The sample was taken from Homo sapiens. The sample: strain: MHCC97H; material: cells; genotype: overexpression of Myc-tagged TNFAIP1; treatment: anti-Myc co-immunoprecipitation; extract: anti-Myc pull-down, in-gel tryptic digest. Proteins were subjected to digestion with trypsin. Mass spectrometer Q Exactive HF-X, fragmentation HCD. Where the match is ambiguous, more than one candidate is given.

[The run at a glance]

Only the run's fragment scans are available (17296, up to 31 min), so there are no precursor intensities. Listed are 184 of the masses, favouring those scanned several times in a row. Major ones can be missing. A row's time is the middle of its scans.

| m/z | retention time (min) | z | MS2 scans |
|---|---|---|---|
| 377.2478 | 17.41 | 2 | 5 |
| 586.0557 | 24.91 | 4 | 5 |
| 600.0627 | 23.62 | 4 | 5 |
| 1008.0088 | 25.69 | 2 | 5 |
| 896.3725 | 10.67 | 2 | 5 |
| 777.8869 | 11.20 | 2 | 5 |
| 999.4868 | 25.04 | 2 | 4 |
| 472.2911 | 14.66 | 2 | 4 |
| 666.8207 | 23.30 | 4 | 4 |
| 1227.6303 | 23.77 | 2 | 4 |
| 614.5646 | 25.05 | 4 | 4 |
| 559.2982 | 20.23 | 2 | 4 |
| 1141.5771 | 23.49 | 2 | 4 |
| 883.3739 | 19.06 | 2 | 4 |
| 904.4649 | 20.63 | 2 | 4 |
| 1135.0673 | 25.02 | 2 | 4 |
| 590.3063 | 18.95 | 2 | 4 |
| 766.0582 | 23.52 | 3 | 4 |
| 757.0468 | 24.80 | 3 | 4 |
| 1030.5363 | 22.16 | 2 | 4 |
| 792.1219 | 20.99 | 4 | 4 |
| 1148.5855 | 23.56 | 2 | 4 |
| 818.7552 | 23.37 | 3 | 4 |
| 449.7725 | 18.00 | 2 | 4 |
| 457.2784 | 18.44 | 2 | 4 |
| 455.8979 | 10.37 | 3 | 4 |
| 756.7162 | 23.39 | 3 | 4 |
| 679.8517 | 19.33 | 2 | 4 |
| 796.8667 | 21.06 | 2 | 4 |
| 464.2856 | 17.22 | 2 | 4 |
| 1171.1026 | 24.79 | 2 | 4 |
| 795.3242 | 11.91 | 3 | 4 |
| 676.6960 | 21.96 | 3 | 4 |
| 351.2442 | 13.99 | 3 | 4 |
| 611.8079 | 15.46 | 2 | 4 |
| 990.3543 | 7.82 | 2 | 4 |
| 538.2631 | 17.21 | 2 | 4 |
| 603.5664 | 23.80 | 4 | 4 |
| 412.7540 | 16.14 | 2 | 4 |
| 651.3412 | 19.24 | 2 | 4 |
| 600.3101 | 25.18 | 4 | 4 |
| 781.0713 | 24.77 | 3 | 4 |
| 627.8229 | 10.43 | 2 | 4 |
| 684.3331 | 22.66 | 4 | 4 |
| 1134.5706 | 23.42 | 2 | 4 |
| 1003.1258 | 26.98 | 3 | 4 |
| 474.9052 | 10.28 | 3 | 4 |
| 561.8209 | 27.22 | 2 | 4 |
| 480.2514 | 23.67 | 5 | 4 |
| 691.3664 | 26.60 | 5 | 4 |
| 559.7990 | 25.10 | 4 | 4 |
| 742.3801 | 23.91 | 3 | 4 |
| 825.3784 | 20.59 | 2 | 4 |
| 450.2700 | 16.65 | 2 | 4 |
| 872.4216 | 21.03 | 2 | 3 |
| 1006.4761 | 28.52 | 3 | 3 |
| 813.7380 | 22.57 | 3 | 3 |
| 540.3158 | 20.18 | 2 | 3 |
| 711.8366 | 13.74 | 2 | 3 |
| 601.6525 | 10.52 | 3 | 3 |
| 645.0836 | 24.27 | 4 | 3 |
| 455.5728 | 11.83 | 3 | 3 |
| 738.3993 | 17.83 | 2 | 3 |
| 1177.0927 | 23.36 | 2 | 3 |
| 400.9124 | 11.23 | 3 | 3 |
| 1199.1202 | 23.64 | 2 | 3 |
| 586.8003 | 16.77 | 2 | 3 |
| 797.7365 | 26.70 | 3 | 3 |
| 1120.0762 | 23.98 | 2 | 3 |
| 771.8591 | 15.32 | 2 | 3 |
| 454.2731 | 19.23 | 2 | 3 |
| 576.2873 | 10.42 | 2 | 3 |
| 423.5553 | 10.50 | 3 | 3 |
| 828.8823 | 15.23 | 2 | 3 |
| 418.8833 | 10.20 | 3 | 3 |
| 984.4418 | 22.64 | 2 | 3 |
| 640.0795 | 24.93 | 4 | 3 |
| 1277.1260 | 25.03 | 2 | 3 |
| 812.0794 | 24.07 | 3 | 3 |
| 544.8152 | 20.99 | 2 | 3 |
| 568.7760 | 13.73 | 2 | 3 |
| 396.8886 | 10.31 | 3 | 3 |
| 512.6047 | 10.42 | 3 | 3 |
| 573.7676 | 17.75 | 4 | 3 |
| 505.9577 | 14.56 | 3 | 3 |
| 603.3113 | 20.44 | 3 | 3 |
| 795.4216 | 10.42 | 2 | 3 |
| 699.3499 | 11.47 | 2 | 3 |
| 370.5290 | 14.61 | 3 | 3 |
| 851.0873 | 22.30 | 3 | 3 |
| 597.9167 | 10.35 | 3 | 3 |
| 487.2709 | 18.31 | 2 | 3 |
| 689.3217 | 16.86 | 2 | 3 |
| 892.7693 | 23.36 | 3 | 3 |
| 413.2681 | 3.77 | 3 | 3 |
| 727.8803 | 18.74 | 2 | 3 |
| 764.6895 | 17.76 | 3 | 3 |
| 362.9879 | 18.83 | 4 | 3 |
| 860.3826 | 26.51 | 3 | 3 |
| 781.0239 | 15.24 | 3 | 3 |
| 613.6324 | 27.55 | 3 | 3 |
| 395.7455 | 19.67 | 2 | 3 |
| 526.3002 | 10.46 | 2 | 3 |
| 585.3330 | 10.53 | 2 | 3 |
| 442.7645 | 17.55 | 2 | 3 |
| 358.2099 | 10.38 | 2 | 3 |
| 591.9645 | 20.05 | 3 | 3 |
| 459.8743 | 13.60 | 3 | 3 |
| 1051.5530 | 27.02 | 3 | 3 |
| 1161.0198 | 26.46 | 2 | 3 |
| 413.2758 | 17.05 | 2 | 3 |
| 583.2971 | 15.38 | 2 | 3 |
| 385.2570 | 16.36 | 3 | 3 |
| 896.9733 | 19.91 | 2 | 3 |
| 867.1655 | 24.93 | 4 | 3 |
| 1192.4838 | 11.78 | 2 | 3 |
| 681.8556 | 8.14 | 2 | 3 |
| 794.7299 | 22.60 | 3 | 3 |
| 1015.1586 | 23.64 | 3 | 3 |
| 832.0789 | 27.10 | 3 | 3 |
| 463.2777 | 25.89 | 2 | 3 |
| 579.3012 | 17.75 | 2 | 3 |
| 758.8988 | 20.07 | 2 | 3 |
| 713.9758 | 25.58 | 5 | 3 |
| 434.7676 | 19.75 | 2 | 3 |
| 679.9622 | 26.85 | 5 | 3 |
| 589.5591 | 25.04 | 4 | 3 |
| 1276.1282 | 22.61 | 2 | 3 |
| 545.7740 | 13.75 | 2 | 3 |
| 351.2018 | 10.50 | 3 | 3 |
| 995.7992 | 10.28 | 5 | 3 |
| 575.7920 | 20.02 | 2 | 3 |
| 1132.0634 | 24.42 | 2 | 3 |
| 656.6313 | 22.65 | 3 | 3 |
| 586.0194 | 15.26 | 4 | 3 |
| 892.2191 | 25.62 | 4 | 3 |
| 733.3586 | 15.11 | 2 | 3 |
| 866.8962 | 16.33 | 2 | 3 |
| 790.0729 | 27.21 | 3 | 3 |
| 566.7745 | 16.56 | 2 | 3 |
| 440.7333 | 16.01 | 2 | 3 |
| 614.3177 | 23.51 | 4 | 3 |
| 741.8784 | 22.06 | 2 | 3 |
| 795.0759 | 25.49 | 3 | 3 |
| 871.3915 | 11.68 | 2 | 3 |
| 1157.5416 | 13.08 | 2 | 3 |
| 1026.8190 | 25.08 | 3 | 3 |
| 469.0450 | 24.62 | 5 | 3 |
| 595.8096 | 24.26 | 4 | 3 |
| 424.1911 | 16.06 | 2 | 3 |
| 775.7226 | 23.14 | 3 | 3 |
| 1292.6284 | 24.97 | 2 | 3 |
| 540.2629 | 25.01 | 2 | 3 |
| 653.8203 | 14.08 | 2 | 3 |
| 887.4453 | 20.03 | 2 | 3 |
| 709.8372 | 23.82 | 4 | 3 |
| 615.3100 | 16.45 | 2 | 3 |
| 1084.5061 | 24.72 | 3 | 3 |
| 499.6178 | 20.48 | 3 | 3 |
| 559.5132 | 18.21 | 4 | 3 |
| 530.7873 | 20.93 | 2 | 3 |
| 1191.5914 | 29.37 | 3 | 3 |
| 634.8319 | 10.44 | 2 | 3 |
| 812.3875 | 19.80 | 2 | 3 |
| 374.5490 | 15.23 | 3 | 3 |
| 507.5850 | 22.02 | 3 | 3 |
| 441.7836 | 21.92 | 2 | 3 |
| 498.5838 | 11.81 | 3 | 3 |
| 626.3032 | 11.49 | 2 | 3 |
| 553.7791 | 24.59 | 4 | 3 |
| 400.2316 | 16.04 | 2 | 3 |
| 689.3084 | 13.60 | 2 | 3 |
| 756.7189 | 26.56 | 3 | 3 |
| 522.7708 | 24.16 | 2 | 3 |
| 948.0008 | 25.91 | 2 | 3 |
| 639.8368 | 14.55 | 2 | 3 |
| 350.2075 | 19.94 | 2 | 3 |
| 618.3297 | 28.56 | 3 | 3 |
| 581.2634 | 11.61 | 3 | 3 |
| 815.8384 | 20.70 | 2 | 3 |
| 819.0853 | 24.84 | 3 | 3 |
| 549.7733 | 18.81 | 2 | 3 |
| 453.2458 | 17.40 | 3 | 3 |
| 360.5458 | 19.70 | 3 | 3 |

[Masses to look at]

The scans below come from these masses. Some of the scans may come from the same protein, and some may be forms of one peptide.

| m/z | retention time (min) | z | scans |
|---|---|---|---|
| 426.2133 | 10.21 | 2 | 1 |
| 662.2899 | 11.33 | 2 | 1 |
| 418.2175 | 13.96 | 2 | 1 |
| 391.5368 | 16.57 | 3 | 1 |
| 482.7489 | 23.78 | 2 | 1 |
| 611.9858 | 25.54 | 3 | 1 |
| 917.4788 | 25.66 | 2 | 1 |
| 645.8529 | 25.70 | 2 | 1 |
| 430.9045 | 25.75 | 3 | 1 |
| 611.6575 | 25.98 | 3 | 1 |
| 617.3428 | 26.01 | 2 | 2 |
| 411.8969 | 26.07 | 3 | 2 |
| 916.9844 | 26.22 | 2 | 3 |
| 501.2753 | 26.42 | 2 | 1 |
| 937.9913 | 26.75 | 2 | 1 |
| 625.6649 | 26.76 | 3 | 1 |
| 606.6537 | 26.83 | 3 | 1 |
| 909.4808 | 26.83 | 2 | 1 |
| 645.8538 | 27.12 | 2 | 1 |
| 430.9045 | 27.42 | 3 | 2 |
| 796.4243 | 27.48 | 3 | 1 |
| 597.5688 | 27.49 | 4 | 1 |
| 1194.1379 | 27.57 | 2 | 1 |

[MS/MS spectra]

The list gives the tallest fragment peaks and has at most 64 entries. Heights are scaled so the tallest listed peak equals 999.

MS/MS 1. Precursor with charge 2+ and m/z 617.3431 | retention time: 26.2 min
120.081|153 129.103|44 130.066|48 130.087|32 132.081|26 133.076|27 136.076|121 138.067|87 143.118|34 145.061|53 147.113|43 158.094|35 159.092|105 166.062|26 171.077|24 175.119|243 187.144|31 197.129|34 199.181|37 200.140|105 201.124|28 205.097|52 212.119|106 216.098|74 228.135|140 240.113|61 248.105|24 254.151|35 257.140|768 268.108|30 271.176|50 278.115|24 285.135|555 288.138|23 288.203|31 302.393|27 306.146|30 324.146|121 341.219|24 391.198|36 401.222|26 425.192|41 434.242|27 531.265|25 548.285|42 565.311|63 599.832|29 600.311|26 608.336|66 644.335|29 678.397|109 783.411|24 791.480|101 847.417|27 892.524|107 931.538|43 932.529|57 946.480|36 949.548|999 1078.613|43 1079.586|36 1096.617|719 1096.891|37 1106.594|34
What it could be: {"HFGTILNYLR": "99%"}
Peak assignments:
| m/z | ion |
|---|---|
| 120.081 | F immonium |
| 136.076 | Y immonium |
| 158.094 | y1-NH3 |
| 175.119 | y1 |
| 200.140 | int. LN-CO |
| 205.097 | int. FG |
| 228.135 | int. LN |
| 257.140 | a2 |
| 271.176 | y2-NH3 |
| 278.115 | int. NY |
| 285.135 | b2 |
| 288.203 | y2 |
| 306.146 | int. FGT |
| 324.146 | b3-H2O |
| 341.219 | int. ILN |
| 391.198 | int. LNY |
| 425.192 | b4-H2O |
| 434.242 | y3-NH3 |
| 548.285 | y4-NH3 |
| 565.311 | y4 |
| 608.336 | prec-H2O++ |
| 678.397 | y5 |
| 783.411 | b7 |
| 791.480 | y6 |
| 892.524 | y7 |
| 931.538 | y8-H2O |
| 932.529 | y8-NH3 |
| 946.480 | b8 |
| 949.548 | y8 |
| 1078.613 | y9-H2O |
| 1079.586 | y9-NH3 |
| 1096.617 | y9 |

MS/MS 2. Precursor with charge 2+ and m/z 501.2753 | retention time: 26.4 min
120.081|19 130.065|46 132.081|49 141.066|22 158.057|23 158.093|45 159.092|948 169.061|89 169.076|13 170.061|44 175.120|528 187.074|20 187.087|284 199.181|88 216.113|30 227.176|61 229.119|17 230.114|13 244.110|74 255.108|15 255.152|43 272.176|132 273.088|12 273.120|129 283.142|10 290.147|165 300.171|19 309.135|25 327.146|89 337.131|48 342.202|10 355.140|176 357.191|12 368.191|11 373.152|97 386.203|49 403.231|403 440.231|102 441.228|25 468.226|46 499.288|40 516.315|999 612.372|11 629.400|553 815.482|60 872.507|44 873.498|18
What it could be: {"EGWILIDR": "99%"}
Peak assignments:
| m/z | ion |
|---|---|
| 158.093 | y1-NH3 |
| 159.092 | W immonium |
| 169.061 | b2-H2O |
| 175.120 | y1 |
| 187.074 | b2 |
| 199.181 | int. IL-CO |
| 216.113 | int. GW-CO |
| 227.176 | int. IL |
| 229.119 | int. ID |
| 244.110 | int. GW |
| 272.176 | int. WI-CO |
| 273.120 | y2-NH3 |
| 290.147 | y2 |
| 300.171 | int. WI |
| 342.202 | int. LID |
| 355.140 | b3-H2O |
| 357.191 | int. GWI |
| 373.152 | b3 |
| 386.203 | y3-NH3 |
| 403.231 | y3 |
| 468.226 | b4-H2O |
| 499.288 | y4-NH3 |
| 516.315 | y4 |
| 612.372 | y5-NH3 |
| 629.400 | y5 |
| 815.482 | y6 |
| 872.507 | y7 |

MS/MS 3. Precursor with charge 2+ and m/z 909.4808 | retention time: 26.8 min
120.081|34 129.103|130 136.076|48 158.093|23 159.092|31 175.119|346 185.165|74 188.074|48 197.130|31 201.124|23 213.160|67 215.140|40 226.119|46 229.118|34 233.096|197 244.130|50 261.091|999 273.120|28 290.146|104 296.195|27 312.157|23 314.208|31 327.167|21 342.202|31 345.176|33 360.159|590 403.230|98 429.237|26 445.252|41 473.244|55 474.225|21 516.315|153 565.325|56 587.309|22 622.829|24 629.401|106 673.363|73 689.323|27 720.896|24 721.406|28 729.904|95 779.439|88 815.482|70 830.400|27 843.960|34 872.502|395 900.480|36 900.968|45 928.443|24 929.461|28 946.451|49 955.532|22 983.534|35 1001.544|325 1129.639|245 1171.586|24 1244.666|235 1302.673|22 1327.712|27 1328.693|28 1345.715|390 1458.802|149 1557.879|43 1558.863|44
Compared with scan 2, the neutral mass is about 816.41 Da heavier. Recurring here: that scan's y1, y2, y3, y4, y5, y6 and y7.
What it could be: {"MEVLTDKEGWILIDR": "99%"}
Peak assignments:
| m/z | ion |
|---|---|
| 158.093 | y1-NH3 |
| 159.092 | W immonium |
| 175.119 | y1 |
| 185.165 | int. VL-CO |
| 197.130 | int. LT-H2O |
| 201.124 | int. EV-CO |
| 213.160 | int. VL |
| 215.140 | int. LT |
| 229.118 | int. EV |
| 233.096 | a2 |
| 244.130 | int. DK |
| 261.091 | b2 |
| 273.120 | y2-NH3 |
| 290.146 | y2 |
| 296.195 | int. VLT-H2O |
| 314.208 | int. VLT |
| 327.167 | int. TDK-H2O |
| 342.202 | int. EVL |
| 345.176 | int. TDK |
| 360.159 | b3 |
| 403.230 | y3 |
| 429.237 | int. VLTD |
| 445.252 | a4 |
| 473.244 | b4 |
| 516.315 | y4 |
| 565.325 | y9++ |
| 629.401 | y5 |
| 673.363 | y11++ |
| 689.323 | b6 |
| 720.896 | y12-H2O++ |
| 729.904 | y12++ |
| 779.439 | y13++ |
| 815.482 | y6 |
| 843.960 | y14++ |
| 872.502 | y7 |
| 900.480 | prec-H2O++ |
| 900.968 | prec-NH3++ |
| 928.443 | b8-H2O |
| 946.451 | b8 |
| 983.534 | y8-H2O |
| 1001.544 | y8 |
| 1129.639 | y9 |
| 1244.666 | y10 |
| 1327.712 | y11-H2O |
| 1328.693 | y11-NH3 |
| 1345.715 | y11 |
| 1458.802 | y12 |
| 1557.879 | y13 |

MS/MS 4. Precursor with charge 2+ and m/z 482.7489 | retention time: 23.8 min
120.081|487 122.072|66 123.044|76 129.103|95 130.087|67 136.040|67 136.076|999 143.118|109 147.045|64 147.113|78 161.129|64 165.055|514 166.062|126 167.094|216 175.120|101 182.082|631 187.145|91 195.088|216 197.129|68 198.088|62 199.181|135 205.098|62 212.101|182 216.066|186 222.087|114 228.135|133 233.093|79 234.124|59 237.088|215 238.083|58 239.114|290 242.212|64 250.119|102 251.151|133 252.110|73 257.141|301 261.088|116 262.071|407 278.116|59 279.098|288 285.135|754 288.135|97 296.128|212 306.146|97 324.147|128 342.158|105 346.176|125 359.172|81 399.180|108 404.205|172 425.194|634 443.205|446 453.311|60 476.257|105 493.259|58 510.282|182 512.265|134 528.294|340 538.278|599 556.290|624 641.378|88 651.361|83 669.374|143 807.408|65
What it could be: {"HFGTILNY": "99%"}
Peak assignments:
| m/z | ion |
|---|---|
| 120.081 | F immonium |
| 136.076 | Y immonium |
| 182.082 | y1 |
| 205.098 | int. FG |
| 228.135 | int. LN |
| 257.141 | a2 |
| 278.116 | y2-H2O |
| 279.098 | y2-NH3 |
| 285.135 | b2 |
| 288.135 | int. FGT-H2O |
| 296.128 | y2 |
| 306.146 | int. FGT |
| 324.147 | b3-H2O |
| 342.158 | b3 |
| 425.194 | b4-H2O |
| 443.205 | b4 |
| 528.294 | a5 |
| 538.278 | b5-H2O |
| 556.290 | b5 |
| 641.378 | a6 |
| 651.361 | b6-H2O |
| 669.374 | b6 |

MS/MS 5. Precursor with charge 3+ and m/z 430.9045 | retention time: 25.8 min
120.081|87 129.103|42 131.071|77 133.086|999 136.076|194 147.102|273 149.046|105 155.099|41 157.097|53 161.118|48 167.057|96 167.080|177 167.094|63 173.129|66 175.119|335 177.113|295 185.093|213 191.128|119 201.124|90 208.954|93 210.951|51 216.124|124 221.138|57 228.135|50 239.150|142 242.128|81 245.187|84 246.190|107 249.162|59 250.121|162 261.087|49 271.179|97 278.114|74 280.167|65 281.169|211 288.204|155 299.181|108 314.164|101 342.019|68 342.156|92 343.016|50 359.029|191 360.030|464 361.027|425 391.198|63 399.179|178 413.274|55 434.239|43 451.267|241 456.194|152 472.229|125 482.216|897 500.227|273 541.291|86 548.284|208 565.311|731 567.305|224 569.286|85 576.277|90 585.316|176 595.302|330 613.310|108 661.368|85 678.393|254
What it could be: {"[Carbamidomethyl]-HFGTILNYLR": "40%", "H[Carbamidomethyl]FGTILNYLR": "30%"}
These differ only in where the modification sits.
Peak assignments (best match):
| m/z | ion |
|---|---|
| 120.081 | F immonium |
| 136.076 | Y immonium |
| 167.094 | a1 |
| 175.119 | y1 |
| 228.135 | int. LN |
| 250.121 | int. NY-CO |
| 271.179 | y2-NH3 |
| 278.114 | int. NY |
| 288.204 | y2 |
| 314.164 | a2 |
| 342.156 | b2 |
| 391.198 | int. LNY |
| 399.179 | b3 |
| 434.239 | y3-NH3 |
| 451.267 | y3 |
| 472.229 | a4 |
| 482.216 | b4-H2O |
| 500.227 | b4 |
| 548.284 | y4-NH3 |
| 565.311 | y4 |
| 585.316 | a5 |
| 595.302 | b5-H2O |
| 613.310 | b5 |
| 661.368 | y5-NH3 |
| 678.393 | y5 |

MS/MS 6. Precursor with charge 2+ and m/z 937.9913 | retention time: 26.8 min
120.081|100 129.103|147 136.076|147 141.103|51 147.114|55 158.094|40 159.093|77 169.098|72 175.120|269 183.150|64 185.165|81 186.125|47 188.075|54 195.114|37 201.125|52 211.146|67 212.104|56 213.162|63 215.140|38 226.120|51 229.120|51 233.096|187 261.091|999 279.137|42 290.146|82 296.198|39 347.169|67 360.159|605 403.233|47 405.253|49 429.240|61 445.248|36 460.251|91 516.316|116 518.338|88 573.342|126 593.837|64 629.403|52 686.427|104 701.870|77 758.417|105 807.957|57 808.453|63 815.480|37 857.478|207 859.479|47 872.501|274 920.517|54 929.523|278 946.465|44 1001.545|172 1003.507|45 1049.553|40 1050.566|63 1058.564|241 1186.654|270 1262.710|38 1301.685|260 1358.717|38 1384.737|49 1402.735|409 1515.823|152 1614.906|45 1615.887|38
Compared with scan 3, this peptide measures about 57.02 Da heavier. The peaks in common include scan 3's b2, b3, b8 and y1. Shifted by that mass: scan 3's y2 to 347.169, y3 to 460.251, y4 to 573.342, y5 to 686.427, y6 to 872.501.
What it could be: {"MEVLTDKEGWILID[Carbamidomethyl]R": "65%"}
Peak assignments:
| m/z | ion |
|---|---|
| 158.094 | y1-NH3 |
| 159.093 | W immonium |
| 175.120 | y1 |
| 185.165 | int. VL-CO |
| 201.125 | int. EV-CO |
| 213.162 | int. VL |
| 215.140 | int. LT |
| 229.120 | int. EV |
| 233.096 | a2 |
| 261.091 | b2 |
| 347.169 | y2 |
| 360.159 | b3 |
| 460.251 | y3 |
| 573.342 | y4 |
| 593.837 | y9++ |
| 686.427 | y5 |
| 701.870 | y11++ |
| 758.417 | y12++ |
| 807.957 | y13++ |
| 808.453 | y13++ isotope |
| 872.501 | y6 |
| 929.523 | y7 |
| 946.465 | b8 |
| 1058.564 | y8 |
| 1186.654 | y9 |
| 1301.685 | y10 |
| 1384.737 | y11-H2O |
| 1402.735 | y11 |
| 1515.823 | y12 |
| 1614.906 | y13 |

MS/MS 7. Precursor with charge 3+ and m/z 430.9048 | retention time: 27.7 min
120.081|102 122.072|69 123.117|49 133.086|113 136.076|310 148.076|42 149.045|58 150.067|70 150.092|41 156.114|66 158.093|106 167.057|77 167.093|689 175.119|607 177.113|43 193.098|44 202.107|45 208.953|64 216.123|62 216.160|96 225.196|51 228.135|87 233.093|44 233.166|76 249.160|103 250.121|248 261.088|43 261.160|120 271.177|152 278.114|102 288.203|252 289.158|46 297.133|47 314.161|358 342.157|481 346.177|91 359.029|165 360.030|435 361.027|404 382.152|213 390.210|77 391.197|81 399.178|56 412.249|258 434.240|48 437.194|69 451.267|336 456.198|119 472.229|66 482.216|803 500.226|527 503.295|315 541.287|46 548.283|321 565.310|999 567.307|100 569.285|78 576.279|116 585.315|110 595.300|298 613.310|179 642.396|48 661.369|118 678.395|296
What it could be: {"H[Carbamidomethyl]FGTILNYLR": "40%", "[Carbamidomethyl]-HFGTILNYLR": "35%"}
These differ only in where the modification sits.
Peak assignments (best match):
| m/z | ion |
|---|---|
| 120.081 | F immonium |
| 136.076 | Y immonium |
| 158.093 | y1-NH3 |
| 167.093 | a1 |
| 175.119 | y1 |
| 228.135 | int. LN |
| 250.121 | int. NY-CO |
| 271.177 | y2-NH3 |
| 278.114 | int. NY |
| 288.203 | y2 |
| 314.161 | a2 |
| 342.157 | b2 |
| 391.197 | int. LNY |
| 399.178 | b3 |
| 434.240 | y3-NH3 |
| 451.267 | y3 |
| 472.229 | a4 |
| 482.216 | b4-H2O |
| 500.226 | b4 |
| 548.283 | y4-NH3 |
| 565.310 | y4 |
| 585.315 | a5 |
| 595.300 | b5-H2O |
| 613.310 | b5 |
| 661.369 | y5-NH3 |
| 678.395 | y5 |

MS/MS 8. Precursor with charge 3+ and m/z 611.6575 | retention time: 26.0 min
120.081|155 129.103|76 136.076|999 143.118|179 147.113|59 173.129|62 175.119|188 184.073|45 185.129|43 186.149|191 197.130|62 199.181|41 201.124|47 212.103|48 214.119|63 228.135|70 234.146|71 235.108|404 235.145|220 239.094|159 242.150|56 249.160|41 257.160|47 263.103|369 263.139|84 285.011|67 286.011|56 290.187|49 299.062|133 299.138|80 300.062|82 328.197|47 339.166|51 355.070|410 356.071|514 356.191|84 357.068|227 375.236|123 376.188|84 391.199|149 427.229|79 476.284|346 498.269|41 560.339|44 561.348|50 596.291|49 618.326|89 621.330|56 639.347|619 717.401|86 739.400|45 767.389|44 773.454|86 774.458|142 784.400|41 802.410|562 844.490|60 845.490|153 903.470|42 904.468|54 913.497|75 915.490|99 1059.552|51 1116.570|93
What it could be: {"YVQLNVGGSLYYTTVR": "99%"}
Peak assignments:
| m/z | ion |
|---|---|
| 136.076 | Y immonium |
| 173.129 | int. SL-CO |
| 175.119 | y1 |
| 201.124 | int. SL |
| 214.119 | int. NV |
| 228.135 | int. VQ |
| 235.145 | a2 |
| 242.150 | int. QL |
| 257.160 | y2-NH3 |
| 263.139 | b2 |
| 356.191 | int. QLN |
| 375.236 | y3 |
| 391.199 | b3 |
| 476.284 | y4 |
| 618.326 | b5 |
| 621.330 | y5-H2O |
| 639.347 | y5 |
| 717.401 | b6 |
| 784.400 | y6-H2O |
| 802.410 | y6 |
| 915.490 | y7 |
| 1059.552 | y9 |
| 1116.570 | y10 |
Likely also present: DFLAGGVAAAISK (2+, m/z 610.34): y1 147.113, y2 234.146, b2 263.103, b3 376.188, y6 560.339, y9 773.454, y10 844.490

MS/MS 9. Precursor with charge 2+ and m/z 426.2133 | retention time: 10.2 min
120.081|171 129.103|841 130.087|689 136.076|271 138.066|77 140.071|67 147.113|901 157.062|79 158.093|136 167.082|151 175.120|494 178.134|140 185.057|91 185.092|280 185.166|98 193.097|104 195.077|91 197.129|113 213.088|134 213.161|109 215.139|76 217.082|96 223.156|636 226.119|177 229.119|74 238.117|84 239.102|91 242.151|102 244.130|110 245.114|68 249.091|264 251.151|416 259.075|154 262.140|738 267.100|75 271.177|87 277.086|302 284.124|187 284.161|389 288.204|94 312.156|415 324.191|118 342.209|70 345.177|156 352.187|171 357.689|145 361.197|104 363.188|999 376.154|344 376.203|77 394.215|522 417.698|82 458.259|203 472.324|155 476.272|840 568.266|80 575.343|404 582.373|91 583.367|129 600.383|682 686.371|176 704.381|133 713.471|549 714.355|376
What it could be: {"M[Oxidation]EVLTDK": "99%"}
Peak assignments:
| m/z | ion |
|---|---|
| 129.103 | y1-H2O |
| 130.087 | y1-NH3 |
| 147.113 | y1 |
| 185.166 | int. VL-CO |
| 197.129 | int. LT-H2O |
| 213.088 | b2-CH4SO |
| 213.161 | int. VL |
| 215.139 | int. LT |
| 217.082 | int. TD |
| 229.119 | int. EV |
| 244.130 | y2-H2O |
| 245.114 | y2-NH3 |
| 249.091 | a2 |
| 259.075 | b2-H2O |
| 262.140 | y2 |
| 277.086 | b2 |
| 312.156 | b3-CH4SO |
| 345.177 | y3-H2O |
| 363.188 | y3 |
| 376.154 | b3 |
| 394.215 | prec-CH4SO++ |
| 417.698 | prec-NH3++ |
| 458.259 | y4-H2O |
| 476.272 | y4 |
| 575.343 | y5 |
| 686.371 | y6-H2O |
| 704.381 | y6 |

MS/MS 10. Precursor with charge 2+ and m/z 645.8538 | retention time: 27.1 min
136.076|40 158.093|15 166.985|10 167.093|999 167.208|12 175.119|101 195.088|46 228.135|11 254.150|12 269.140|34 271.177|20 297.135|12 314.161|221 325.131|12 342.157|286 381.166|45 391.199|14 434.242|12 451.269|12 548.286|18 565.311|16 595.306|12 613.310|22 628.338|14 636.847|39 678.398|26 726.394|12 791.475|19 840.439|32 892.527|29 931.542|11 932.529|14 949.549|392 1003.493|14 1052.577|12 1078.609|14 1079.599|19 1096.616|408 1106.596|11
Compared with scan 1, the neutral mass is about 57.02 Da heavier. Recurring here: scan 1's y1, y4, y5, y6, y7, y8 and y9. Moved by the same mass: scan 1's b2 to 342.157, b7 to 840.439, b8 to 1003.493.
What it could be: {"H[Carbamidomethyl]FGTILNYLR": "85%"}
Peak assignments:
| m/z | ion |
|---|---|
| 136.076 | Y immonium |
| 158.093 | y1-NH3 |
| 167.093 | a1 |
| 175.119 | y1 |
| 228.135 | int. LN |
| 271.177 | y2-NH3 |
| 314.161 | a2 |
| 342.157 | b2 |
| 381.166 | b3-H2O |
| 391.199 | int. LNY |
| 434.242 | y3-NH3 |
| 451.269 | y3 |
| 548.286 | y4-NH3 |
| 565.311 | y4 |
| 595.306 | b5-H2O |
| 613.310 | b5 |
| 636.847 | prec-H2O++ |
| 678.398 | y5 |
| 726.394 | b6 |
| 791.475 | y6 |
| 840.439 | b7 |
| 892.527 | y7 |
| 931.542 | y8-H2O |
| 932.529 | y8-NH3 |
| 949.549 | y8 |
| 1003.493 | b8 |
| 1078.609 | y9-H2O |
| 1079.599 | y9-NH3 |
| 1096.616 | y9 |

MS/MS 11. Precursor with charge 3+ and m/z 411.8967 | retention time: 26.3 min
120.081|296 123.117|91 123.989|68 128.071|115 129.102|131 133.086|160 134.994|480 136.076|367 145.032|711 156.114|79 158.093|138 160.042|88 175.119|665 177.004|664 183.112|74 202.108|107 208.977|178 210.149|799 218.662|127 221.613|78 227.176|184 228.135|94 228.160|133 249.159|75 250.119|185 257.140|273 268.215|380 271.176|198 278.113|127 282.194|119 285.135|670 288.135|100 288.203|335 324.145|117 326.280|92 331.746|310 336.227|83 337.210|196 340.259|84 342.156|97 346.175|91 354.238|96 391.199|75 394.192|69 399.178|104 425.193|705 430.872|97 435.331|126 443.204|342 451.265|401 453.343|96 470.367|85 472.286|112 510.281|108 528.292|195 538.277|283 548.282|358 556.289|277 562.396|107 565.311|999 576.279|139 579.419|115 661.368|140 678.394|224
The same neutral mass as scan 1, at another charge and at about the same time. Shared peaks include scan 1's b2, y1, y2, y4 and y5.
What it could be: {"HFGTILNYLR": "99%"}
Peak assignments:
| m/z | ion |
|---|---|
| 120.081 | F immonium |
| 136.076 | Y immonium |
| 158.093 | y1-NH3 |
| 175.119 | y1 |
| 227.176 | int. IL |
| 228.135 | int. LN |
| 250.119 | int. NY-CO |
| 257.140 | a2 |
| 271.176 | y2-NH3 |
| 278.113 | int. NY |
| 285.135 | b2 |
| 288.203 | y2 |
| 324.145 | b3-H2O |
| 342.156 | b3 |
| 391.199 | int. LNY |
| 425.193 | b4-H2O |
| 443.204 | b4 |
| 451.265 | y3 |
| 528.292 | a5 |
| 538.277 | b5-H2O |
| 548.282 | y4-NH3 |
| 556.289 | b5 |
| 565.311 | y4 |
| 661.368 | y5-NH3 |
| 678.394 | y5 |

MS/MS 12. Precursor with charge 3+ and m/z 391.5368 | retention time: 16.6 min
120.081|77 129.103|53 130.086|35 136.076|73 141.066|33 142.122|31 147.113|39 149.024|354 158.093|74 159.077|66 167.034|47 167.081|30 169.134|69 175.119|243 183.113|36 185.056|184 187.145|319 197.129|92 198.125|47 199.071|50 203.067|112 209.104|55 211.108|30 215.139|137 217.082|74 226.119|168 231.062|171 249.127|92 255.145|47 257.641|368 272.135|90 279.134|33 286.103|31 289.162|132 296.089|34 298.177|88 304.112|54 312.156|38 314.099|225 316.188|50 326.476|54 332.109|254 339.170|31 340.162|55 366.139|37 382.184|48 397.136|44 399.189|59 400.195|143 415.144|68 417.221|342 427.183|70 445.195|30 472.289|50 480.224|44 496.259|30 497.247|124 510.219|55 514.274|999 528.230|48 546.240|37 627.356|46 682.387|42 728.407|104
What it could be: {"DDTITLPQNR": "99%"}
Peak assignments:
| m/z | ion |
|---|---|
| 158.093 | y1-NH3 |
| 175.119 | y1 |
| 187.145 | int. TI-CO |
| 197.129 | int. TI-H2O |
| 198.125 | int. PQ-CO |
| 199.071 | int. DT-H2O |
| 203.067 | a2 |
| 215.139 | int. TI |
| 217.082 | int. DT |
| 226.119 | int. PQ |
| 231.062 | b2 |
| 249.127 | y4-NH3++ |
| 257.641 | y4++ |
| 272.135 | y2-NH3 |
| 289.162 | y2 |
| 298.177 | int. TIT-H2O |
| 304.112 | a3 |
| 314.099 | b3-H2O |
| 316.188 | int. TIT |
| 332.109 | b3 |
| 340.162 | int. PQN |
| 400.195 | y3-NH3 |
| 417.221 | y3 |
| 427.183 | b4-H2O |
| 445.195 | b4 |
| 497.247 | y4-NH3 |
| 514.274 | y4 |
| 528.230 | b5-H2O |
| 546.240 | b5 |
| 627.356 | y5 |
| 728.407 | y6 |

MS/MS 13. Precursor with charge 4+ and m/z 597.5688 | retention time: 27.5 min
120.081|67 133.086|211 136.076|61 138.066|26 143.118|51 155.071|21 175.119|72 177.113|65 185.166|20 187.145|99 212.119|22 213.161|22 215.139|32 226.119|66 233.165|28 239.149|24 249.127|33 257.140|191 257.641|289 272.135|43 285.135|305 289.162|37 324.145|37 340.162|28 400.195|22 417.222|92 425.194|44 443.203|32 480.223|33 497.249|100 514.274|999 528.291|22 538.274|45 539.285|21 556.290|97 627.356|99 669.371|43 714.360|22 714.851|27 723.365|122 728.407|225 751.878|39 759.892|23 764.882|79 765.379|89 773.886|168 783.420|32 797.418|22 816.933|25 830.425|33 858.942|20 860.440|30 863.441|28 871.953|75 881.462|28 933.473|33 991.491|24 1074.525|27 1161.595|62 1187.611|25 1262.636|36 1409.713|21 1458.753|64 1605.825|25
Relative to scan 1, the neutral mass is about 1153.57 Da heavier. The peaks in common include that scan's b2, b7 and y1.
What it could be: {"HFGTILNYLRDDTITLPQNR": "99%"}
Peak assignments:
| m/z | ion |
|---|---|
| 120.081 | F immonium |
| 136.076 | Y immonium |
| 175.119 | y1 |
| 187.145 | int. TI-CO |
| 215.139 | int. TI |
| 226.119 | int. PQ |
| 249.127 | y4-NH3++ |
| 257.140 | a2 |
| 257.641 | y4++ |
| 272.135 | y2-NH3 |
| 285.135 | b2 |
| 289.162 | y2 |
| 324.145 | b3-H2O |
| 340.162 | int. PQN |
| 400.195 | y3-NH3 |
| 417.222 | y3 |
| 425.194 | b4-H2O |
| 443.203 | b4 |
| 497.249 | y4-NH3 |
| 514.274 | y4 |
| 528.291 | a5 |
| 538.274 | b5-H2O |
| 556.290 | b5 |
| 627.356 | y5 |
| 669.371 | b6 |
| 714.360 | b12-H2O++ |
| 714.851 | b12-NH3++ |
| 723.365 | b12++ |
| 728.407 | y6 |
| 764.882 | b13-H2O++ |
| 765.379 | b13-NH3++ |
| 773.886 | b13++ |
| 783.420 | b7 |
| 830.425 | b14++ |
| 871.953 | b15-H2O++ |

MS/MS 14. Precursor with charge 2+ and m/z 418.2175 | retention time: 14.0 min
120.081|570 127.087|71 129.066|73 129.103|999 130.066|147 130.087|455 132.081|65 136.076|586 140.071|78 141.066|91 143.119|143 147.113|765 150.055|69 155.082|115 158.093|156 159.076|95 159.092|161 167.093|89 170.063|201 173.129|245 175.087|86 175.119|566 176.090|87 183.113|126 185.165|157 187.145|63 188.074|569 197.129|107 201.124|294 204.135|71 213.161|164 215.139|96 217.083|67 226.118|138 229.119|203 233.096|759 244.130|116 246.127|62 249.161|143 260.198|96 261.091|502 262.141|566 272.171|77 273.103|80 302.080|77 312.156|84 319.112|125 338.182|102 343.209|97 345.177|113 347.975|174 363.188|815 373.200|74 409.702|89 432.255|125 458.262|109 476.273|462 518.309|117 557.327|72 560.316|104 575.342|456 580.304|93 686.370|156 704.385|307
Compared with scan 9, this peptide measures about 15.99 Da lighter. Shared peaks include scan 9's y1, y2, y3, y4, y5 and y6. Shifted by that mass: that scan's b2 to 261.091.
What it could be: {"MEVLTDK": "99%"}
Peak assignments:
| m/z | ion |
|---|---|
| 129.103 | y1-H2O |
| 130.087 | y1-NH3 |
| 147.113 | y1 |
| 185.165 | int. VL-CO |
| 187.145 | int. LT-CO |
| 197.129 | int. LT-H2O |
| 201.124 | int. EV-CO |
| 213.161 | int. VL |
| 215.139 | int. LT |
| 217.083 | int. TD |
| 229.119 | int. EV |
| 233.096 | a2 |
| 244.130 | y2-H2O |
| 261.091 | b2 |
| 262.141 | y2 |
| 345.177 | y3-H2O |
| 363.188 | y3 |
| 409.702 | prec-NH3++ |
| 458.262 | y4-H2O |
| 476.273 | y4 |
| 557.327 | y5-H2O |
| 575.342 | y5 |
| 686.370 | y6-H2O |
| 704.385 | y6 |

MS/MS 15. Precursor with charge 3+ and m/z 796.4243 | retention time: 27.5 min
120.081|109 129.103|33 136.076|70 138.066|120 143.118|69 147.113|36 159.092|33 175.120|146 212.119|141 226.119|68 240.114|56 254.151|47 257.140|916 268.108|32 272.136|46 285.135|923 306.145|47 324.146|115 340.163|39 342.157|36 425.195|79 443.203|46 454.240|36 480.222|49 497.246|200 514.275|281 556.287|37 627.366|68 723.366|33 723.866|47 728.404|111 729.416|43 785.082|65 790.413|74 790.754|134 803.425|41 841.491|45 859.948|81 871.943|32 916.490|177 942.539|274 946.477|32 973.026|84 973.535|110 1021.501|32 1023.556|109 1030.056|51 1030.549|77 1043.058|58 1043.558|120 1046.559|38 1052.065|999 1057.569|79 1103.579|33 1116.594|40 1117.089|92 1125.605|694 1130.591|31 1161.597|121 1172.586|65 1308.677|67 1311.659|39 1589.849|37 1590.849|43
Same neutral mass as scan 13, in a different charge state and at about the same time. The peaks in common include that scan's b2, b4, b5, b12++, y1, y4, y5 and y6.
What it could be: {"HFGTILNYLRDDTITLPQNR": "99%"}
Peak assignments:
| m/z | ion |
|---|---|
| 120.081 | F immonium |
| 136.076 | Y immonium |
| 175.120 | y1 |
| 226.119 | int. PQ |
| 257.140 | a2 |
| 272.136 | y2-NH3 |
| 285.135 | b2 |
| 306.145 | int. FGT |
| 324.146 | b3-H2O |
| 340.163 | int. PQN |
| 342.157 | b3 |
| 425.195 | b4-H2O |
| 443.203 | b4 |
| 497.246 | y4-NH3 |
| 514.275 | y4 |
| 556.287 | b5 |
| 627.366 | y5 |
| 723.366 | b12++ |
| 723.866 | b12++ isotope |
| 728.404 | y6 |
| 790.413 | prec-H2O+++ |
| 790.754 | prec-NH3+++ |
| 841.491 | y7 |
| 859.948 | y14++ |
| 871.943 | b15-H2O++ |
| 916.490 | y15++ |
| 942.539 | y8 |
| 946.477 | b8 |
| 973.026 | y16++ |
| 973.535 | y16++ isotope |
| 1023.556 | y17++ |
| 1043.058 | y18-H2O++ |
| 1043.558 | y18-NH3++ |
| 1052.065 | y18++ |
| 1057.569 | y9 |
| 1116.594 | y19-H2O++ |
| 1117.089 | y19-NH3++ |
| 1125.605 | y19++ |
| 1172.586 | y10 |
| 1311.659 | y11-NH3 |

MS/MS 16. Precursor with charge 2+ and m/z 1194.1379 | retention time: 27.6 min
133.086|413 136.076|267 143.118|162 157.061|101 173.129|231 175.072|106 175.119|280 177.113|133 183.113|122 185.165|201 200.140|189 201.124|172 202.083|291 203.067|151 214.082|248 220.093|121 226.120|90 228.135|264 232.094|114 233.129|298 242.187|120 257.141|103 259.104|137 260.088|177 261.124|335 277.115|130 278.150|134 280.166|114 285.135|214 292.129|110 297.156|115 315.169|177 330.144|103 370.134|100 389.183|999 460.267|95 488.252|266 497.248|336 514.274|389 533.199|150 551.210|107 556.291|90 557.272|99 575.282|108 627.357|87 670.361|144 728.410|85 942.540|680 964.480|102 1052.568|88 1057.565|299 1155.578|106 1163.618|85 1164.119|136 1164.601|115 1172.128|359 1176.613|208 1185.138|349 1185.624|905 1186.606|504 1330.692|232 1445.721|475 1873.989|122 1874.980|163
The same neutral mass as scan 15, at another charge and at about the same time. The peaks in common include that scan's b2, b5, y1, y4, y5, y6, y8 and y9.
What it could be: {"HFGTILNYLRDDTITLPQNR": "90%"}
Peak assignments:
| m/z | ion |
|---|---|
| 136.076 | Y immonium |
| 175.119 | y1 |
| 257.141 | a2 |
| 285.135 | b2 |
| 497.248 | y4-NH3 |
| 514.274 | y4 |
| 556.291 | b5 |
| 627.357 | y5 |
| 728.410 | y6 |
| 942.540 | y8 |
| 1057.565 | y9 |
| 1185.624 | prec-NH3++ |
| 1330.692 | b11 |
| 1445.721 | b12 |
| 1873.989 | b16 |
| 1874.980 | b16 isotope |

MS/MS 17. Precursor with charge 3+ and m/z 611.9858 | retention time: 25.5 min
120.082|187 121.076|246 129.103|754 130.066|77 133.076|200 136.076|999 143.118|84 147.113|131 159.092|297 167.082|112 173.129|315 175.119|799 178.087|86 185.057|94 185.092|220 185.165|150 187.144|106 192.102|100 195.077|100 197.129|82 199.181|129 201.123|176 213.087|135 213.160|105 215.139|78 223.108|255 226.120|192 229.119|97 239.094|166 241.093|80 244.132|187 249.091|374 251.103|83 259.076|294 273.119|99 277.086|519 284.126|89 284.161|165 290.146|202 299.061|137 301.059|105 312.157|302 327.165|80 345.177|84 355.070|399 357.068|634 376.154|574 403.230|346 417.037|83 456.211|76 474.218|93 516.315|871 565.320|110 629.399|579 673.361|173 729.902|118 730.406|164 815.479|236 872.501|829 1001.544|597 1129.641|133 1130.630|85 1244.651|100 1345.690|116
Relative to scan 3, the neutral mass is about 15.99 Da heavier. Recurring here: that scan's y5, y6, y7, y8, y9, y9++, y11++ and y12++. Shifted by that mass: that scan's b2 to 277.086, b3 to 376.154.
What it could be: {"M[Oxidation]EVLTDKEGWILIDR": "99%"}
Peak assignments:
| m/z | ion |
|---|---|
| 159.092 | W immonium |
| 175.119 | y1 |
| 185.165 | int. VL-CO |
| 187.144 | int. LT-CO |
| 197.129 | int. LT-H2O |
| 201.123 | int. EV-CO |
| 213.087 | b2-CH4SO |
| 213.160 | int. VL |
| 215.139 | int. LT |
| 229.119 | int. EV |
| 244.132 | int. DK |
| 249.091 | a2 |
| 259.076 | b2-H2O |
| 273.119 | y2-NH3 |
| 277.086 | b2 |
| 290.146 | y2 |
| 312.157 | b3-CH4SO |
| 327.165 | int. TDK-H2O |
| 345.177 | int. TDK |
| 376.154 | b3 |
| 403.230 | y3 |
| 474.218 | int. TDKE |
| 516.315 | y4 |
| 565.320 | y9++ |
| 629.399 | y5 |
| 673.361 | y11++ |
| 729.902 | y12++ |
| 730.406 | y12++ isotope |
| 815.479 | y6 |
| 872.501 | y7 |
| 1001.544 | y8 |
| 1129.641 | y9 |

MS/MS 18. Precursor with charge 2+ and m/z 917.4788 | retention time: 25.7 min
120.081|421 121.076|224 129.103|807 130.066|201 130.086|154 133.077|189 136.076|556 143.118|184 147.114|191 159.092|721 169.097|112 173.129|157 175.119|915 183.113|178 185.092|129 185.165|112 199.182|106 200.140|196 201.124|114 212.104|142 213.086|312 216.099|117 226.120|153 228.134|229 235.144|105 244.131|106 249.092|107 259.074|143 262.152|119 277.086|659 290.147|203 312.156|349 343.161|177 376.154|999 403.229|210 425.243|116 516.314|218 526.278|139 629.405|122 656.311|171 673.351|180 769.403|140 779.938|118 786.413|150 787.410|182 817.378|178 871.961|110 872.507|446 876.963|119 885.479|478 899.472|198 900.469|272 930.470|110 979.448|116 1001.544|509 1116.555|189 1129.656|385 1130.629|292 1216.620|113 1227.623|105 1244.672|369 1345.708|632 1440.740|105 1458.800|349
The same neutral mass as scan 17, in a different charge state and at about the same time. The peaks in common include scan 17's y2, y3, y4, y5, y7, y8, y9 and y11++.
What it could be: {"M[Oxidation]EVLTDKEGWILIDR": "99%"}
Peak assignments:
| m/z | ion |
|---|---|
| 159.092 | W immonium |
| 175.119 | y1 |
| 213.086 | b2-CH4SO |
| 244.131 | int. DK |
| 249.092 | a2 |
| 259.074 | b2-H2O |
| 277.086 | b2 |
| 290.147 | y2 |
| 312.156 | b3-CH4SO |
| 376.154 | b3 |
| 403.229 | y3 |
| 425.243 | b4-CH4SO |
| 516.314 | y4 |
| 629.405 | y5 |
| 673.351 | y11++ |
| 872.507 | y7 |
| 885.479 | prec-CH4SO++ |
| 1001.544 | y8 |
| 1129.656 | y9 |
| 1227.623 | y10-NH3 |
| 1244.672 | y10 |
| 1345.708 | y11 |
| 1458.800 | y12 |

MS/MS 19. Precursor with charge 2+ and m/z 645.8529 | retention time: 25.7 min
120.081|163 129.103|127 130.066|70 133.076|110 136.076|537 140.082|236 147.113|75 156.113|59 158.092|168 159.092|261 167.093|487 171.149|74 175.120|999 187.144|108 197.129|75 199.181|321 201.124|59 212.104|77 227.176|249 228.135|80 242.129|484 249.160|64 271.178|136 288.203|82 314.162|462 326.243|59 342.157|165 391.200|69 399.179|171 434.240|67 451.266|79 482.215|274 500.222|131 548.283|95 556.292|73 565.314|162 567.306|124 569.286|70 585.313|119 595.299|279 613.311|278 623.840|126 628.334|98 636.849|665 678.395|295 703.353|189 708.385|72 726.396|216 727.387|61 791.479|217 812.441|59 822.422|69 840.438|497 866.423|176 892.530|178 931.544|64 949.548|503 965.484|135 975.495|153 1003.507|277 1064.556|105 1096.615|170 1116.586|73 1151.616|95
The same precursor as scan 10. A modification may sit on another residue here, which would move the fragments between the two sites. The peaks in common include that scan's y1, y3, y4, y5, y6, y7, y8 and y9.
What it could be: {"[Carbamidomethyl]-HFGTILNYLR": "60%", "H[Carbamidomethyl]FGTILNYLR": "30%"}
These differ only in where the modification sits.
Peak assignments (best match):
| m/z | ion |
|---|---|
| 120.081 | F immonium |
| 136.076 | Y immonium |
| 158.092 | y1-NH3 |
| 167.093 | a1 |
| 175.120 | y1 |
| 199.181 | int. IL-CO |
| 227.176 | int. IL |
| 228.135 | int. LN |
| 271.178 | y2-NH3 |
| 288.203 | y2 |
| 314.162 | a2 |
| 342.157 | b2 |
| 391.200 | int. LNY |
| 399.179 | b3 |
| 434.240 | y3-NH3 |
| 451.266 | y3 |
| 482.215 | b4-H2O |
| 500.222 | b4 |
| 548.283 | y4-NH3 |
| 565.314 | y4 |
| 585.313 | a5 |
| 595.299 | b5-H2O |
| 613.311 | b5 |
| 636.849 | prec-H2O++ |
| 678.395 | y5 |
| 708.385 | b6-H2O |
| 726.396 | b6 |
| 791.479 | y6 |
| 812.441 | a7 |
| 822.422 | b7-H2O |
| 840.438 | b7 |
| 892.530 | y7 |
| 931.544 | y8-H2O |
| 949.548 | y8 |
| 1003.507 | b8 |
| 1096.615 | y9 |
| 1116.586 | b9 |

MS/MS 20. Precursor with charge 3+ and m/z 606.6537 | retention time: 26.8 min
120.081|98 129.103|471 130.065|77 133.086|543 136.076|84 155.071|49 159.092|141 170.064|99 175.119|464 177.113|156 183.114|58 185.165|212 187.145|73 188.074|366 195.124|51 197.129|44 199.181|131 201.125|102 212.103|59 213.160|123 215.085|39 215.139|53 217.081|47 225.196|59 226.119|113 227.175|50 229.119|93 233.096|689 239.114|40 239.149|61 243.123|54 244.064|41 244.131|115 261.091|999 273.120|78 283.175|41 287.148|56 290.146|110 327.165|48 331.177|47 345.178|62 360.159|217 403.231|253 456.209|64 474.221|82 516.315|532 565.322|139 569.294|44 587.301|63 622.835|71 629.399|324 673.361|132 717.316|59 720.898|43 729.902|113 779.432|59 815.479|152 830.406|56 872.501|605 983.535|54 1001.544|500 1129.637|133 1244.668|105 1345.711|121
The same neutral mass as scan 3, at another charge and at about the same time. The peaks in common include scan 3's y8, y9, y9++, y10, y11, y11++, y12++ and y13++.
What it could be: {"MEVLTDKEGWILIDR": "99%"}
Peak assignments:
| m/z | ion |
|---|---|
| 159.092 | W immonium |
| 175.119 | y1 |
| 185.165 | int. VL-CO |
| 187.145 | int. LT-CO |
| 197.129 | int. LT-H2O |
| 199.181 | int. IL-CO |
| 201.125 | int. EV-CO |
| 213.160 | int. VL |
| 215.139 | int. LT |
| 217.081 | int. TD |
| 227.175 | int. IL |
| 229.119 | int. EV |
| 233.096 | a2 |
| 244.131 | int. DK |
| 261.091 | b2 |
| 273.120 | y2-NH3 |
| 290.146 | y2 |
| 327.165 | int. TDK-H2O |
| 345.178 | int. TDK |
| 360.159 | b3 |
| 403.231 | y3 |
| 474.221 | int. TDKE |
| 516.315 | y4 |
| 565.322 | y9++ |
| 622.835 | y10++ |
| 629.399 | y5 |
| 673.361 | y11++ |
| 720.898 | y12-H2O++ |
| 729.902 | y12++ |
| 779.432 | y13++ |
| 815.479 | y6 |
| 872.501 | y7 |
| 983.535 | y8-H2O |
| 1001.544 | y8 |
| 1129.637 | y9 |
| 1244.668 | y10 |
| 1345.711 | y11 |

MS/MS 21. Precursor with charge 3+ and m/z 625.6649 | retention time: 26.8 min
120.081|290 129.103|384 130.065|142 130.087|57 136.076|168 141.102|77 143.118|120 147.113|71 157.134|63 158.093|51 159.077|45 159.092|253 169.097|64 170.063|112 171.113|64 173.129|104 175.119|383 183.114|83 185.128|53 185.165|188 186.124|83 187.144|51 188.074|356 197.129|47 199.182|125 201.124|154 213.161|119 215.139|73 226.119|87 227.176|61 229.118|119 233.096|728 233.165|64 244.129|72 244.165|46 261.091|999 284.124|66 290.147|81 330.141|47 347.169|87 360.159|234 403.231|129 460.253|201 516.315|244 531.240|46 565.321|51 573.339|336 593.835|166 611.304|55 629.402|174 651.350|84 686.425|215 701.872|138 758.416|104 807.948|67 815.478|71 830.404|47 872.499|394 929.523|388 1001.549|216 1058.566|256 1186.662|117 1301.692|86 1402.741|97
Against scan 3, this peptide measures about 57.03 Da heavier. The peaks in common include scan 3's b2, b3 and y1. Shifted by that mass: scan 3's y2 to 347.169, y3 to 460.253, y4 to 573.339, y5 to 686.425, y6 to 872.499.
What it could be: {"MEVLTDKEGWILID[Carbamidomethyl]R": "55%", "MEVLTDKE[Carbamidomethyl]GWILIDR": "15%", "MEVLTDK[Carbamidomethyl]EGWILIDR": "5%"}
These differ only in where the modification sits.
Peak assignments (best match):
| m/z | ion |
|---|---|
| 158.093 | y1-NH3 |
| 159.092 | W immonium |
| 175.119 | y1 |
| 185.165 | int. VL-CO |
| 187.144 | int. LT-CO |
| 197.129 | int. LT-H2O |
| 199.182 | int. IL-CO |
| 201.124 | int. EV-CO |
| 213.161 | int. VL |
| 215.139 | int. LT |
| 227.176 | int. IL |
| 229.118 | int. EV |
| 233.096 | a2 |
| 244.129 | int. DK |
| 261.091 | b2 |
| 330.141 | y2-NH3 |
| 347.169 | y2 |
| 360.159 | b3 |
| 460.253 | y3 |
| 573.339 | y4 |
| 593.835 | y9++ |
| 651.350 | y10++ |
| 686.425 | y5 |
| 701.872 | y11++ |
| 758.416 | y12++ |
| 807.948 | y13++ |
| 872.499 | y6 |
| 929.523 | y7 |
| 1058.566 | y8 |
| 1186.662 | y9 |
| 1301.692 | y10 |
| 1402.741 | y11 |

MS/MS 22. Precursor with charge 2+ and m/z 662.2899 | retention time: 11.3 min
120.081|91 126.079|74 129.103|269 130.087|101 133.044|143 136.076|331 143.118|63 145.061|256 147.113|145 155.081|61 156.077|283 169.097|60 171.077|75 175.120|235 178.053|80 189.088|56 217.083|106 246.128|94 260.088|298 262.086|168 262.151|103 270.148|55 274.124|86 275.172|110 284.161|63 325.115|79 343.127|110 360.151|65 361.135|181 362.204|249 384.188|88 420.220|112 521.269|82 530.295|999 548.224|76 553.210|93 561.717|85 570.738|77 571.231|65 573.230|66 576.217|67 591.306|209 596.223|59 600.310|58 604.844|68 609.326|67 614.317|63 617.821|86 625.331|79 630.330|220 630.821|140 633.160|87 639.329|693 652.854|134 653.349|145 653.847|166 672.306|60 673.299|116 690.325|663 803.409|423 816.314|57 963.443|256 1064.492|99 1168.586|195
What it could be: {"SGDTC[Carbamidomethyl]LC[Carbamidomethyl]PASGAK": "99%"}
Peak assignments:
| m/z | ion |
|---|---|
| 129.103 | y1-H2O |
| 130.087 | y1-NH3 |
| 133.044 | C(cam) immonium |
| 145.061 | b2 |
| 147.113 | y1 |
| 169.097 | int. PA |
| 189.088 | int. DT-CO |
| 217.083 | int. DT |
| 246.128 | int. C[Carbamidomethyl]L-CO |
| 260.088 | b3 |
| 262.086 | int. TC[Carbamidomethyl] |
| 274.124 | int. C[Carbamidomethyl]L |
| 275.172 | y3 |
| 343.127 | b4-H2O |
| 361.135 | b4 |
| 362.204 | y4 |
| 384.188 | int. PASGA |
| 530.295 | y6 |
| 673.299 | y7-NH3 |
| 690.325 | y7 |
| 803.409 | y8 |
| 963.443 | y9 |
| 1064.492 | y10 |

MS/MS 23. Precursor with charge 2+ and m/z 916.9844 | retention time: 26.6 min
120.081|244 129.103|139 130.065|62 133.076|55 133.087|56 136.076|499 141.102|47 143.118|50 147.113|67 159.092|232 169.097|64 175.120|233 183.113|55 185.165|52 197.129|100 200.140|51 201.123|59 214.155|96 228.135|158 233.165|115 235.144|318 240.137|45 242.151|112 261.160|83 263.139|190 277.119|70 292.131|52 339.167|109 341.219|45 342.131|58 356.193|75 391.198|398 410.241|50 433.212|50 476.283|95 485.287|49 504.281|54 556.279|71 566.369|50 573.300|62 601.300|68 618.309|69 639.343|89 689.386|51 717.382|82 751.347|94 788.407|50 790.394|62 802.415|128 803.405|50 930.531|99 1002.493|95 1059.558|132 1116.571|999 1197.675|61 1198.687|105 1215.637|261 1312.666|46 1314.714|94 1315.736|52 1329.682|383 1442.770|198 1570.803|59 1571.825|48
The same neutral mass as scan 8, at another charge. Recurring here: scan 8's b2, b3, y1, y4, y5, y6, y9 and y10.
What it could be: {"YVQLNVGGSLYYTTVR": "99%"}
Peak assignments:
| m/z | ion |
|---|---|
| 136.076 | Y immonium |
| 175.120 | y1 |
| 183.113 | int. SL-H2O |
| 200.140 | int. VQ-CO |
| 201.123 | int. SL |
| 214.155 | int. QL-CO |
| 228.135 | int. VQ |
| 235.144 | a2 |
| 242.151 | int. QL |
| 263.139 | b2 |
| 341.219 | int. VQL |
| 356.193 | int. QLN |
| 391.198 | b3 |
| 476.283 | y4 |
| 504.281 | b4 |
| 601.300 | b5-NH3 |
| 639.343 | y5 |
| 717.382 | b6 |
| 802.415 | y6 |
| 1059.558 | y9 |
| 1116.571 | y10 |
| 1215.637 | y11 |
| 1312.666 | y12-NH3 |
| 1329.682 | y12 |
| 1442.770 | y13 |
| 1570.803 | y14 |

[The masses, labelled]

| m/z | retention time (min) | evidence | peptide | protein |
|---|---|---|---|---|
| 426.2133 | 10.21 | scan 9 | M[Oxidation]EVLTDK | TNFAIP1 |
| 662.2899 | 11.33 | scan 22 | SGDTC[Carbamidomethyl]LC[Carbamidomethyl]PASGAK | TNFAIP1 |
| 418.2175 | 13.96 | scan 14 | MEVLTDK | TNFAIP1 |
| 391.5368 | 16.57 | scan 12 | DDTITLPQNR | TNFAIP1 |
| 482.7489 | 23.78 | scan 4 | HFGTILNY | TNFAIP1 (or a close relative) |
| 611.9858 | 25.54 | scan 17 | M[Oxidation]EVLTDKEGWILIDR | TNFAIP1 |
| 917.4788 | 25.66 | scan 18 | M[Oxidation]EVLTDKEGWILIDR | TNFAIP1 |
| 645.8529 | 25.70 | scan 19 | [Carbamidomethyl]-HFGTILNYLR (site uncertain) | TNFAIP1 (or a close relative) |
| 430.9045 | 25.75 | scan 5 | [Carbamidomethyl]-HFGTILNYLR (only a guess) | TNFAIP1 (or a close relative), if the peptide is right |
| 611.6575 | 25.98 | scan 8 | YVQLNVGGSLYYTTVR | TNFAIP1 |
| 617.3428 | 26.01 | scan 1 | HFGTILNYLR | TNFAIP1 (or a close relative) |
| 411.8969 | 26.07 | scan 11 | HFGTILNYLR | TNFAIP1 (or a close relative) |
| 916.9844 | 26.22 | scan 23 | YVQLNVGGSLYYTTVR | TNFAIP1 |
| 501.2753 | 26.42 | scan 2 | EGWILIDR | TNFAIP1 (or a close relative) |
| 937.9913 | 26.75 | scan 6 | MEVLTDKEGWILID[Carbamidomethyl]R (uncertain) | TNFAIP1, if the peptide is right |
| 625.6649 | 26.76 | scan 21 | MEVLTDKEGWILID[Carbamidomethyl]R (uncertain) | TNFAIP1, if the peptide is right |
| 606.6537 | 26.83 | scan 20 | MEVLTDKEGWILIDR | TNFAIP1 |
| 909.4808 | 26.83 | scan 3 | MEVLTDKEGWILIDR | TNFAIP1 |
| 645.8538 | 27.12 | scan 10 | H[Carbamidomethyl]FGTILNYLR | TNFAIP1 (or a close relative) |
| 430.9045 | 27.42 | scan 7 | H[Carbamidomethyl]FGTILNYLR (only a guess) | TNFAIP1 (or a close relative), if the peptide is right |
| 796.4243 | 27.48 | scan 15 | HFGTILNYLRDDTITLPQNR | TNFAIP1 |
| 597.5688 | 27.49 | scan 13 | HFGTILNYLRDDTITLPQNR | TNFAIP1 |
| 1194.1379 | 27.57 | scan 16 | HFGTILNYLRDDTITLPQNR | TNFAIP1 |

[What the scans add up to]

- Scans 1, 2, 3, 4, 8, 9, 10, 11, 12, 13, 14, 15, 16, 17, 18, 19, 20, 22 and 23: 9 peptides of BTB/POZ domain-containing adapter for CUL3-mediated RhoA degradation protein 2 (TNFAIP1, Q13829). These scans cover residues 2-14, 29-44, 61-75 and 79-98 of its 316 residues. 3 of the peptides could also come from a close relative. Scans 5, 6, 7 and 21 may belong here too.